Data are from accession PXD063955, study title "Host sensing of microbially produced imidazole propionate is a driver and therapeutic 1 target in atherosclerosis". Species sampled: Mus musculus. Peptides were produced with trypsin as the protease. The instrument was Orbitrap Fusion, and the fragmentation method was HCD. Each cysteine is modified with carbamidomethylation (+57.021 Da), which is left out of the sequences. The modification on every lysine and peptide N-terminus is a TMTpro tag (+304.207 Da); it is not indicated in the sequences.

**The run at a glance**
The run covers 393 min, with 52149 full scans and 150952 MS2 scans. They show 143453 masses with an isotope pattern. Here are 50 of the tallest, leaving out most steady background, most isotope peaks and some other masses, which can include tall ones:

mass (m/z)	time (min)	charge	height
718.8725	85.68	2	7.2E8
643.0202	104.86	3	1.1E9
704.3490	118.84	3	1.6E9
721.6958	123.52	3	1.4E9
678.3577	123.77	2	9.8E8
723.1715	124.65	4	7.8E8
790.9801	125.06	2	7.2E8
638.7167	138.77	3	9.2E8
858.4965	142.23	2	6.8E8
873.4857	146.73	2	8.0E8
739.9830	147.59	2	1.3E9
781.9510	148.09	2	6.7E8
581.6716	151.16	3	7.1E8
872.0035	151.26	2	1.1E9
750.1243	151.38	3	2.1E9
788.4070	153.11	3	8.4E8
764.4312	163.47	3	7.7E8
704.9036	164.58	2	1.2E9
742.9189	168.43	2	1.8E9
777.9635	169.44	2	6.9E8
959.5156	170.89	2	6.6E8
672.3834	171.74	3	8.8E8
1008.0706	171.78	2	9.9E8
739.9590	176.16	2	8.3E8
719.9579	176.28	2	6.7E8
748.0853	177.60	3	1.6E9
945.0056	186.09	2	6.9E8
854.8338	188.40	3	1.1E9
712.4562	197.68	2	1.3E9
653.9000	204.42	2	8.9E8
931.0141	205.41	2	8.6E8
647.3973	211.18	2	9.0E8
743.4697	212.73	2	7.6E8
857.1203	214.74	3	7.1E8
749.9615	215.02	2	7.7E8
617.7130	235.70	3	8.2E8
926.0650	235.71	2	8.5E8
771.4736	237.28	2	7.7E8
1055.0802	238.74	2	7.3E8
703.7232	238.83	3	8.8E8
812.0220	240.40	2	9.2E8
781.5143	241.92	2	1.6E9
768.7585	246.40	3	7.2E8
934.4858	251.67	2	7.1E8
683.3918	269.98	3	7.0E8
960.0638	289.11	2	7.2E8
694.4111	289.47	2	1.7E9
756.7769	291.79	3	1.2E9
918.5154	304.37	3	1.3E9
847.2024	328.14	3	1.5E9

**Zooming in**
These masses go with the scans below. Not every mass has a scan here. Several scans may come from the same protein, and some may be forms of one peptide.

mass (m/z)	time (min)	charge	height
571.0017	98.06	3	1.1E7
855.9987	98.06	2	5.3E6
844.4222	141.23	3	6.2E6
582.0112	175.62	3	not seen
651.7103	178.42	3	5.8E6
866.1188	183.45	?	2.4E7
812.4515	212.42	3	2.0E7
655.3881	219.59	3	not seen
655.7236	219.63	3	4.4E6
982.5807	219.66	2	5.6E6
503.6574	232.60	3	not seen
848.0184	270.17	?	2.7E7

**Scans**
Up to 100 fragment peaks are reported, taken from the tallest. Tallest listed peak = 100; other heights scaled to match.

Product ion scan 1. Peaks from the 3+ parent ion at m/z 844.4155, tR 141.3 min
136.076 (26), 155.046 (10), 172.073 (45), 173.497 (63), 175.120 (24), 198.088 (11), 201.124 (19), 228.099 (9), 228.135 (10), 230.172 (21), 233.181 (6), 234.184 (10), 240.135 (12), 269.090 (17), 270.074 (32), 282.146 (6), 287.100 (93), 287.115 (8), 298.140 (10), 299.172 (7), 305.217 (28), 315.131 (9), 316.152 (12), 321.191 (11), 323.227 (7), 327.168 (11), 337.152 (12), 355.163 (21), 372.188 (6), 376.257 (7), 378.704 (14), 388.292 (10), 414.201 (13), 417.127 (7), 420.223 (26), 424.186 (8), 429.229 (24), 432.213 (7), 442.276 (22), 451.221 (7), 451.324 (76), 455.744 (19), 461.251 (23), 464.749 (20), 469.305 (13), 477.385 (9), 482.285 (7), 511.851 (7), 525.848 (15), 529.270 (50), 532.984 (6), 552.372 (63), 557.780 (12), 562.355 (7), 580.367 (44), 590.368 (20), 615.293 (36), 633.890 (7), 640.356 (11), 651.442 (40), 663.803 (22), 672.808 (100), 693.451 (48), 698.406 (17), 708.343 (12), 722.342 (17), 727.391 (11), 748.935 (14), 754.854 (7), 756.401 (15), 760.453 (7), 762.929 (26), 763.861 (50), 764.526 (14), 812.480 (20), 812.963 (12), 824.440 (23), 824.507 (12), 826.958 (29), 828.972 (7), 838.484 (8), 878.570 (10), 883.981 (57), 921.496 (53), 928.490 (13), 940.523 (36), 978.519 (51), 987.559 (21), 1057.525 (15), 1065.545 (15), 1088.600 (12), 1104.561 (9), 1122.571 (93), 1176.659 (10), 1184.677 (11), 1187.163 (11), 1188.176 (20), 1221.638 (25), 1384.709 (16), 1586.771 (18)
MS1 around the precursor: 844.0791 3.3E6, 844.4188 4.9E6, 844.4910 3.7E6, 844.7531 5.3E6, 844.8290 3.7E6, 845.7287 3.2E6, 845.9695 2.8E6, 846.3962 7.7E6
Fragment annotation: 672.808 (b10^2) | 451.324 (y1) | 763.861 (b12-18^2) | 529.270 (b7^2) | 693.451 (y3) | 580.367 (y2) | 615.293 (b9^2) | 305.217 (cleaved tag) | 420.223 (b5-18^2) | 136.076 (imm Y) | 429.229 (b5^2) | 663.803 (b10-18^2) | 442.276 (b1) | 987.559 (y5) | 464.749 (b6^2) | 455.744 (b6-18^2) | 1586.771 (y11-17) | 722.342 (b11^2) | 756.401 (b4) | 1057.525 (b7) | 378.704 (b4^2) | 928.490 (b6) | 557.780 (b8^2) | 1088.600 (y6) | 316.152 (internal DVT) | 321.191 (b3^2) | 298.140 (internal DVT-18) | 315.131 (internal AQD) | 417.127 (internal EGDD) | 562.355 (y2-18)
Interpretation: HAQDTAEGDDVTYMLEK - strong
Source protein: CTTNBP2 N-terminal-like protein (Cttnbp2nl, Q99LJ0)

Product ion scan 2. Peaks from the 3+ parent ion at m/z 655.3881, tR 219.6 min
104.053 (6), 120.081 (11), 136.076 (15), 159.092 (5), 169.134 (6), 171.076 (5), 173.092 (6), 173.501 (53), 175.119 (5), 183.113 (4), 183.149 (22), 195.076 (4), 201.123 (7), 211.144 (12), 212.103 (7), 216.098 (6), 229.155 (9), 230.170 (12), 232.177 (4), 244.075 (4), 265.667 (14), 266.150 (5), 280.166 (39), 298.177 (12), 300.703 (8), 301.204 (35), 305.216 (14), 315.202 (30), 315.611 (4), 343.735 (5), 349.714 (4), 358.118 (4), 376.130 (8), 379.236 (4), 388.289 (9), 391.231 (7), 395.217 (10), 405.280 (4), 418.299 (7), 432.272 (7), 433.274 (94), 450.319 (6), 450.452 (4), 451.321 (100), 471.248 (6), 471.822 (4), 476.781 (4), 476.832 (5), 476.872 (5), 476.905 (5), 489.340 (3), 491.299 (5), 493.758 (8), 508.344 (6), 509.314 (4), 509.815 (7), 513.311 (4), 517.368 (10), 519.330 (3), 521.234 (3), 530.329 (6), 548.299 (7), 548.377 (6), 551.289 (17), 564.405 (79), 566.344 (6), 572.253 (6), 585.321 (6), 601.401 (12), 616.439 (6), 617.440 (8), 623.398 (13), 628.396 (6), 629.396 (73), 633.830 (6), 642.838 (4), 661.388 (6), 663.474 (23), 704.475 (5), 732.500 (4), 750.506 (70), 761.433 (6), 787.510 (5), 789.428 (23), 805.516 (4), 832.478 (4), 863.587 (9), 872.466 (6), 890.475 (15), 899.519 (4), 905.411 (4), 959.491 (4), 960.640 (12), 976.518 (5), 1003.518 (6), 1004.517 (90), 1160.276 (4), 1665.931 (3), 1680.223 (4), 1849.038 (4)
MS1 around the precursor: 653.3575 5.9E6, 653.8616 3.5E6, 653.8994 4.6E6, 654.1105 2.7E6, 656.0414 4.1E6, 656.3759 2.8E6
Fragment annotation: 451.321 (y1) | 433.274 (b1) | 1004.517 (b6) | 564.405 (y2) | 629.396 (b3) | 750.506 (y4) | 280.166 (internal PLS-18) | 789.428 (b4) | 663.474 (y3) | 183.149 (internal PL-28) | 890.475 (b5) | 305.216 (cleaved tag) | 601.401 (a3) | 211.144 (internal PL) | 960.640 (y6) | 298.177 (internal PLS) | 863.587 (y5) | 376.130 (internal CTN) | 212.103 (internal NP) | 201.123 (internal LS) | 530.329 (b2) | 216.098 (internal TN) | 572.253 (internal PVCTN) | 872.466 (b5-18) | 761.433 (a4) | 976.518 (a6) | 732.500 (y4-18) | 405.280 (a1) | 471.822 (y6-18^2) | 358.118 (internal CTN-18) | 183.113 (internal LS-18)
Interpretation: QPVCTNPLSVLK - very strong
Source protein: CTTNBP2 N-terminal-like protein (Cttnbp2nl, Q99LJ0)

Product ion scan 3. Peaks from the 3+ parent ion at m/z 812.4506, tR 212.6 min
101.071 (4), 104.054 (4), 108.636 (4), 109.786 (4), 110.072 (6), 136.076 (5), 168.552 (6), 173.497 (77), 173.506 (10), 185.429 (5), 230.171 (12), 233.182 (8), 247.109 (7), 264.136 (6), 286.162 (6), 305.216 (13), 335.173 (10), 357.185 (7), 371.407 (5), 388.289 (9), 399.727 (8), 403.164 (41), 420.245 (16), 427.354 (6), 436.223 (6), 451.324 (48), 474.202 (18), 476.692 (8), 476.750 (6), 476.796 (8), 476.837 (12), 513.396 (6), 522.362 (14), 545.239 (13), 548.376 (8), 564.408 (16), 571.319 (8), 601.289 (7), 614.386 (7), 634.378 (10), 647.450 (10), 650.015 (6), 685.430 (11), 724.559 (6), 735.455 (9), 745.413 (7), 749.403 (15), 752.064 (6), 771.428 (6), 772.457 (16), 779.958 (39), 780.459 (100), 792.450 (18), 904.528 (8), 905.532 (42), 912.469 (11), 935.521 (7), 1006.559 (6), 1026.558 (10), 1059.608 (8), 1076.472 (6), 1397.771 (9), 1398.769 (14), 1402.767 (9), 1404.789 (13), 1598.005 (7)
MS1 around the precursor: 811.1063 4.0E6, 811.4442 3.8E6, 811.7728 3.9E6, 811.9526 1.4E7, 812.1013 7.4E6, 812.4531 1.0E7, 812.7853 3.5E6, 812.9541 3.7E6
Fragment annotation: 451.324 (y1) | 905.532 (b6) | 792.450 (b5) | 772.457 (y4) | 522.362 (y2) | 305.216 (cleaved tag) | 685.430 (y3) | 634.378 (b3) | 1059.608 (b8) | 935.521 (y5) | 1006.559 (y6) | 136.076 (imm Y)
Interpretation: LTDTGLPGPTTAAYSYAK - very strong
Source protein: CTTNBP2 N-terminal-like protein (Cttnbp2nl, Q99LJ0)

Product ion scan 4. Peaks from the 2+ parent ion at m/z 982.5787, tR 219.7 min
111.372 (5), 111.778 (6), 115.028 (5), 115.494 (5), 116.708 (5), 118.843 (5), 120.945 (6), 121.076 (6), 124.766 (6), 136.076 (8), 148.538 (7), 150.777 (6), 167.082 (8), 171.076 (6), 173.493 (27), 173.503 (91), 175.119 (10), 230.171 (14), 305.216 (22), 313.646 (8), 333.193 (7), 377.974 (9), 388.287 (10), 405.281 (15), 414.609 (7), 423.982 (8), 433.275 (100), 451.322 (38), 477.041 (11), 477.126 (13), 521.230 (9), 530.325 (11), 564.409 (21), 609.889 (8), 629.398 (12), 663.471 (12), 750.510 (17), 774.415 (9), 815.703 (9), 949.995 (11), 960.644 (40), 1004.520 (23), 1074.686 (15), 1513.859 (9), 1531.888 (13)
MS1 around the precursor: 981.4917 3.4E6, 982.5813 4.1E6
Same neutral mass as scan 2, at another charge and at about the same time. The peaks in common include scan 2's b2, b3, b6, y1, y2, y3, y4 and y6.
Fragment annotation: 433.275 (b1) | 960.644 (y6) | 451.322 (y1) | 1004.520 (b6) | 305.216 (cleaved tag) | 564.409 (y2) | 750.510 (y4) | 1074.686 (y7) | 405.281 (a1) | 1531.888 (y11) | 629.398 (b3) | 663.471 (y3) | 530.325 (b2) | 1513.859 (b11)
Interpretation: QPVCTNPLSVLK - very strong
Source protein: CTTNBP2 N-terminal-like protein (Cttnbp2nl, Q99LJ0)

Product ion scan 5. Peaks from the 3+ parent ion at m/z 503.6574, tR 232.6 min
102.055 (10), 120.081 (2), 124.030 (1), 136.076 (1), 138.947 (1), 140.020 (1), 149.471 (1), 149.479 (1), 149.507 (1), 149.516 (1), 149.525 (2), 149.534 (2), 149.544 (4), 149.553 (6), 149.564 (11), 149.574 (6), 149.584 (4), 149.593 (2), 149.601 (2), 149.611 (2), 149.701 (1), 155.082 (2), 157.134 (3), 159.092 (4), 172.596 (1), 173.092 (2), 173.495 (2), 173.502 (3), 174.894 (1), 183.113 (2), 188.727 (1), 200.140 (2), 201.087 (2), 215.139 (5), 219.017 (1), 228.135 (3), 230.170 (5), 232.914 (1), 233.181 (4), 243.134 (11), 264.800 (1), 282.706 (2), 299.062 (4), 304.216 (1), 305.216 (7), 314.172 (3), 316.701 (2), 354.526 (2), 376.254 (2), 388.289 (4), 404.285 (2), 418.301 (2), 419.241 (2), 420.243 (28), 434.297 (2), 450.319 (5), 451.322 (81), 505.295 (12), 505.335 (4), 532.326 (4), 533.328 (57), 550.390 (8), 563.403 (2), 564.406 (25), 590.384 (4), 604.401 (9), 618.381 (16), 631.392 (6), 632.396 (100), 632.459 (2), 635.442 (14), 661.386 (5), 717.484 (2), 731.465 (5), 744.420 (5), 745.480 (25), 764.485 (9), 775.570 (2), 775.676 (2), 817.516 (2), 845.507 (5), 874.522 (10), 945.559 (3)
Fragment annotation: 632.396 (b3) | 451.322 (y1) | 533.328 (b2) | 420.243 (b1) | 745.480 (b4) | 564.406 (y2) | 635.442 (y3) | 243.134 (internal IE) | 102.055 (imm E) | 874.522 (b5) | 604.401 (a3) | 764.485 (y4) | 305.216 (cleaved tag) | 215.139 (internal IE-28) | 505.335 (a2) | 945.559 (b6) | 314.172 (internal IEA) | 282.706 (y2^2) | 717.484 (a4) | 173.092 (internal EA-28) | 434.297 (y1-17) | 201.087 (internal EA)
Interpretation: DLVIEALK - very strong
Source protein: CTTNBP2 N-terminal-like protein (Cttnbp2nl, Q99LJ0)

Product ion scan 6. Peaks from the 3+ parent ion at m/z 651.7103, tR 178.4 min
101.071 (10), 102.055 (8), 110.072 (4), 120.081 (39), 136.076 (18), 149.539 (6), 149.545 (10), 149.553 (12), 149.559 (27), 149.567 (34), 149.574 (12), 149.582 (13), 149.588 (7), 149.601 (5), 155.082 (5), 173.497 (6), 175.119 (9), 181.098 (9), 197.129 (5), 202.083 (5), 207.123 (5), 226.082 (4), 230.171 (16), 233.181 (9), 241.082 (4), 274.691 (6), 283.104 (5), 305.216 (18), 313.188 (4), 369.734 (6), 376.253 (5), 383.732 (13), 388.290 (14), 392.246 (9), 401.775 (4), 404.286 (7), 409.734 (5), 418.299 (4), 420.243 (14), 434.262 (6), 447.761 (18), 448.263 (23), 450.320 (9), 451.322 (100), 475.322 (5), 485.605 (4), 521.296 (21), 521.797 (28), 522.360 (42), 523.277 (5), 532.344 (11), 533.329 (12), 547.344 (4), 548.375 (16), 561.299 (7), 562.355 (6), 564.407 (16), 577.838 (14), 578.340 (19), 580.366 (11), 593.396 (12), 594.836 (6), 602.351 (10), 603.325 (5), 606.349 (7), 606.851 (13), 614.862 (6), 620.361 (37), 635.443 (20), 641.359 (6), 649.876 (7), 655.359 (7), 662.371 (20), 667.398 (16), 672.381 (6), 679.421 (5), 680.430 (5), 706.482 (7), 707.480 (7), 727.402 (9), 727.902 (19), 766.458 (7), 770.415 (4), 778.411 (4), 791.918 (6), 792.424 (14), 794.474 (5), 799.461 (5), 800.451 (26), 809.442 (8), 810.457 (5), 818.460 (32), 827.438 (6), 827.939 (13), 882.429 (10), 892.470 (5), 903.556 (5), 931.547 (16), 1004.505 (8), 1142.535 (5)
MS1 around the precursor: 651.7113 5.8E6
Fragment annotation: 451.322 (y1) | 522.360 (y2) | 620.361 (b3) | 818.460 (b5) | 800.451 (b5-18) | 305.216 (cleaved tag) | 931.547 (b6) | 420.243 (b1) | 593.396 (y3) | 533.329 (b2) | 602.351 (b3-18) | 392.246 (a1) | 903.556 (a6) | 680.430 (y4) | 794.474 (y5) | 892.470 (y6-17)
Interpretation: DLSPTLLDNSAAK - very strong
Source protein: CTTNBP2 N-terminal-like protein (Cttnbp2nl, Q99LJ0)

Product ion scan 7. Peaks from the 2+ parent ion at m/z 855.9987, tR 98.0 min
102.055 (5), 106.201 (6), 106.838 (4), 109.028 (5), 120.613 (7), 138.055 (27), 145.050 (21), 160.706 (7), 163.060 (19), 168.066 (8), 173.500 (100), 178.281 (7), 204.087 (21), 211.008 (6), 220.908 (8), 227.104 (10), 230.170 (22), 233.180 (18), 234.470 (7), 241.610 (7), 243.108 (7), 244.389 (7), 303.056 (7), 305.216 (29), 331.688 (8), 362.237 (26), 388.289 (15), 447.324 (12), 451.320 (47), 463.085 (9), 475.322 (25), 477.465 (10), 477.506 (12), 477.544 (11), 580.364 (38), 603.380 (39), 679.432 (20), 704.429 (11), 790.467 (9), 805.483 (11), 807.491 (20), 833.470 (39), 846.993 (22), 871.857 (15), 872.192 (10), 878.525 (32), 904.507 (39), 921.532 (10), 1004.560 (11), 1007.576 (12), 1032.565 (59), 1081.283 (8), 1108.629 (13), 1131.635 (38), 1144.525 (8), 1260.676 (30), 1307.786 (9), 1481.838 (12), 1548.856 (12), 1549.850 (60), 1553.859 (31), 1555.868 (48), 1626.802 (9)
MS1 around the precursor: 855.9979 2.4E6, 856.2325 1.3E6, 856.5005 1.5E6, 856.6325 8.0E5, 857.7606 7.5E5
Fragment annotation: 1032.565 (b7) | 451.320 (y1) | 833.470 (b5) | 904.507 (b6) | 603.380 (b3) | 580.364 (y2) | 1131.635 (b8) | 878.525 (y5) | 1260.676 (b9) | 305.216 (cleaved tag) | 362.237 (b1) | 475.322 (b2) | 846.993 (precursor-18^2) | 807.491 (y4) | 679.432 (y3) | 1007.576 (y6) | 447.324 (a2) | 704.429 (b4) | 790.467 (y4-17) | 102.055 (imm E)
Interpretation: GLQTEAQVEK - very strong
Source protein: CTTNBP2 N-terminal-like protein (Cttnbp2nl, Q99LJ0)

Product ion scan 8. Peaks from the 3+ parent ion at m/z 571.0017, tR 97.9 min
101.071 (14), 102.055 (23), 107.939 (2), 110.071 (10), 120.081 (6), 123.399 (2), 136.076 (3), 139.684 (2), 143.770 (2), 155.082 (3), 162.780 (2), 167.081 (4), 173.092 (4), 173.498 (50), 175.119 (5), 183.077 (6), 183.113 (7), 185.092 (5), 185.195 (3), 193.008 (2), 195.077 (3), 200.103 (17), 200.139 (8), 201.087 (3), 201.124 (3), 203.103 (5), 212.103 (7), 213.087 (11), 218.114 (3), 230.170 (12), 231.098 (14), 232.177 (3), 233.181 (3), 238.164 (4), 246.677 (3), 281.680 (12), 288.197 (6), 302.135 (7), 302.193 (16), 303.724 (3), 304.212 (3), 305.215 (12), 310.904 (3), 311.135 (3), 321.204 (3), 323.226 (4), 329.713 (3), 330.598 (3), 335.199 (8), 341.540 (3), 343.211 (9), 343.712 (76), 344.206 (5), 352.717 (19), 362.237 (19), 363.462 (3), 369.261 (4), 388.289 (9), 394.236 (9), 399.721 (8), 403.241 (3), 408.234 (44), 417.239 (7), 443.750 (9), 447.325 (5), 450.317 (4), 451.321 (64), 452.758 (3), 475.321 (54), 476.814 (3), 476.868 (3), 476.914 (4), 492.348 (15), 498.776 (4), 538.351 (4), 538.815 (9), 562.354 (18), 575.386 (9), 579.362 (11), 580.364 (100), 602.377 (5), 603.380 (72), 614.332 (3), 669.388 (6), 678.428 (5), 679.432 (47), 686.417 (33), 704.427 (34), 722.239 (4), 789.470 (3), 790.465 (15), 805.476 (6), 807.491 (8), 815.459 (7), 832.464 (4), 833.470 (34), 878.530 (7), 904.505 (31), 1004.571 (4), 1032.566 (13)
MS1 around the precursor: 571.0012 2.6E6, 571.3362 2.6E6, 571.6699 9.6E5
Same neutral mass as scan 7, at another charge and at about the same time. The peaks in common include scan 7's b5, b6, b7, y1, y2, y3, y4 and y5.
Fragment annotation: 580.364 (y2) | 603.380 (b3) | 451.321 (y1) | 475.321 (b2) | 679.432 (y3) | 704.427 (b4) | 833.470 (b5) | 686.417 (b4-18) | 904.505 (b6) | 102.055 (imm E) | 362.237 (b1) | 562.354 (y2-18) | 200.103 (internal AQ) | 790.465 (y4-17) | 101.071 (imm Q) | 231.098 (internal TE) | 1032.566 (b7) | 305.215 (cleaved tag) | 281.680 (y2-18^2) | 213.087 (internal TE-18) | 575.386 (a3) | 807.491 (y4) | 878.530 (y5) | 815.459 (b5-18) | 302.135 (internal TEA) | 183.077 (internal EA-18) | 805.476 (a5) | 447.325 (a2) | 203.103 (internal TE-28) | 1004.571 (a7) | 173.092 (internal EA-28) | 201.087 (internal EA)
Interpretation: GLQTEAQVEK - very strong
Source protein: CTTNBP2 N-terminal-like protein (Cttnbp2nl, Q99LJ0)

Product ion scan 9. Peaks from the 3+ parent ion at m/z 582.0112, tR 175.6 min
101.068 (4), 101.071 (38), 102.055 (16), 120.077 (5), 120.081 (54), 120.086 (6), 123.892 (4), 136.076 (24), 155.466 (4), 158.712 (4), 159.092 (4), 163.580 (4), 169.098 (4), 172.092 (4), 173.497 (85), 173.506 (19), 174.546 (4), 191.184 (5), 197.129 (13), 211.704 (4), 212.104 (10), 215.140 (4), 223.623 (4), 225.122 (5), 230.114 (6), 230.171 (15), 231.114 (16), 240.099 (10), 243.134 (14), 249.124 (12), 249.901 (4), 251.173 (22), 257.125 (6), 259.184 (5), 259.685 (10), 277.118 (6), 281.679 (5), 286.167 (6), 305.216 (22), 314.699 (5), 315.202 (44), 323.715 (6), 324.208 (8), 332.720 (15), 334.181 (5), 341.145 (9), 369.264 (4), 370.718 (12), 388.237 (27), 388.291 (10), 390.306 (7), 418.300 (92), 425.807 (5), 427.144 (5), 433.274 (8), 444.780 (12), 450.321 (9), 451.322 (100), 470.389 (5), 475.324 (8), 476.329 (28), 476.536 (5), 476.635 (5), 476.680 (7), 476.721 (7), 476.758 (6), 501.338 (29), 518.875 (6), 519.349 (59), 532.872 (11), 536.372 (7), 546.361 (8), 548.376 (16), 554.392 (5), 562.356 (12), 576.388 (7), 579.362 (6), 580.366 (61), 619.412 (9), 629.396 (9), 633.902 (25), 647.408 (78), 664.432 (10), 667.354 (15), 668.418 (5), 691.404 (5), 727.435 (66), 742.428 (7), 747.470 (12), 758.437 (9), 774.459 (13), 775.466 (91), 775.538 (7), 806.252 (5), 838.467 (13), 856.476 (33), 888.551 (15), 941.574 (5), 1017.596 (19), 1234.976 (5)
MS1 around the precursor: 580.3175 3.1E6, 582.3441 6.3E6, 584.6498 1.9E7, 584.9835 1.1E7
Fragment annotation: 451.322 (y1) | 418.300 (b1) | 775.466 (b4) | 647.408 (b3) | 727.435 (y3) | 580.366 (y2) | 519.349 (b2) | 120.081 (imm F) | 101.071 (imm Q) | 856.476 (y4) | 501.338 (b2-18) | 305.216 (cleaved tag) | 1017.596 (b6) | 102.055 (imm E) | 888.551 (b5) | 243.134 (internal LE) | 838.467 (y4-18) | 249.124 (internal EF-28) | 562.356 (y2-18) | 747.470 (a4) | 212.104 (internal TQ-18) | 758.437 (b4-17) | 629.396 (b3-18) | 619.412 (a3) | 390.306 (a1) | 230.114 (internal TQ) | 257.125 (internal QQ) | 277.118 (internal EF) | 225.122 (internal LE-18) | 281.679 (y2-18^2) | 215.140 (internal LE-28)
Interpretation: LTQQLEFEK - very strong
Source protein: CTTNBP2 N-terminal-like protein (Cttnbp2nl, Q99LJ0)

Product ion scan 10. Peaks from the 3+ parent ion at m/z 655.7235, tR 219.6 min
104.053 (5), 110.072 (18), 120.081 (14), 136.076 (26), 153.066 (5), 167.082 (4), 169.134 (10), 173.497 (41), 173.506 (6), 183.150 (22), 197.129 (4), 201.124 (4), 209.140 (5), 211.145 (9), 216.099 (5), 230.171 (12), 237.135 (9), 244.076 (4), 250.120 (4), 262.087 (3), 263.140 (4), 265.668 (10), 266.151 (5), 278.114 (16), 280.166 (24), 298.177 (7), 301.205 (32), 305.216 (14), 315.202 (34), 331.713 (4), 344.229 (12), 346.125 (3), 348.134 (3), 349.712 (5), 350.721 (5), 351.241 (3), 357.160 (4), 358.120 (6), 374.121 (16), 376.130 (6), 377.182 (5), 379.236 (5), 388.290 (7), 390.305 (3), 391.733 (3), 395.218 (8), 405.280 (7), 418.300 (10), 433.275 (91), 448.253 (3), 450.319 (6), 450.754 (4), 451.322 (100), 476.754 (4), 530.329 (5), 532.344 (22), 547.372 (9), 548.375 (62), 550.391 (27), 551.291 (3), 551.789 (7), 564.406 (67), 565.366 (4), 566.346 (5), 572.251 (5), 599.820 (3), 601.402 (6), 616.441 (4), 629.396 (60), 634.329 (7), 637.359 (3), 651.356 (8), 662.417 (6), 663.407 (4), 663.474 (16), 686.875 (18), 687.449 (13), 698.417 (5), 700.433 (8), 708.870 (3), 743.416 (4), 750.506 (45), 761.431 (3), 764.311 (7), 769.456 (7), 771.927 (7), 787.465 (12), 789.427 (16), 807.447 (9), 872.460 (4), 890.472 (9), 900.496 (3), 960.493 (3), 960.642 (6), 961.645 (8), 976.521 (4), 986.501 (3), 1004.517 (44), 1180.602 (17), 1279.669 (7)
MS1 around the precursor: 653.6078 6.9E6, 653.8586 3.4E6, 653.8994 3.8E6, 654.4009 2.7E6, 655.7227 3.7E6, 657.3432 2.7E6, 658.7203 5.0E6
Fragment annotation: 451.322 (y1) | 433.275 (b1) | 564.406 (y2) | 629.396 (b3) | 750.506 (y4) | 1004.517 (b6) | 280.166 (internal PLS-18) | 789.427 (b4) | 663.474 (y3) | 305.216 (cleaved tag) | 890.472 (b5) | 961.645 (y6 M+1) | 298.177 (internal PLS) | 405.280 (a1) | 601.402 (a3) | 358.120 (internal CTN-18) | 960.642 (y6) | 376.130 (internal CTN) | 572.251 (internal PVCTN) | 530.329 (b2) | 872.460 (b5-18) | 357.160 (internal PVC) | 976.521 (a6) | 761.431 (a4) | 986.501 (b6-18)
Interpretation: QPVCTNPLSVLK at M+1 - very strong
Source protein: CTTNBP2 N-terminal-like protein (Cttnbp2nl, Q99LJ0)

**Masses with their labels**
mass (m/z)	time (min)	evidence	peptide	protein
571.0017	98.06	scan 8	GLQTEAQVEK	Cttnbp2nl
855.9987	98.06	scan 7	GLQTEAQVEK	Cttnbp2nl
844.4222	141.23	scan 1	HAQDTAEGDDVTYMLEK	Cttnbp2nl
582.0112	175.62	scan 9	LTQQLEFEK	Cttnbp2nl
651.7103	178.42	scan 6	DLSPTLLDNSAAK	Cttnbp2nl
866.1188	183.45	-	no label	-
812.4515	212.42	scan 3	LTDTGLPGPTTAAYSYAK	Cttnbp2nl
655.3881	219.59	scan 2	QPVCTNPLSVLK	Cttnbp2nl
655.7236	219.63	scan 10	QPVCTNPLSVLK at M+1	Cttnbp2nl
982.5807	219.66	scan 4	QPVCTNPLSVLK	Cttnbp2nl
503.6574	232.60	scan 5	DLVIEALK	Cttnbp2nl
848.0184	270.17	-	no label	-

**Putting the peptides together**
- Scans 1, 2, 3, 4, 5, 6, 7, 8, 9 and 10: 7 peptides of CTTNBP2 N-terminal-like protein (Cttnbp2nl, Q99LJ0). These scans cover residues 26-33, 73-84, 122-138, 143-151, 228-237, 330-347 and 486-498 of its 638 residues.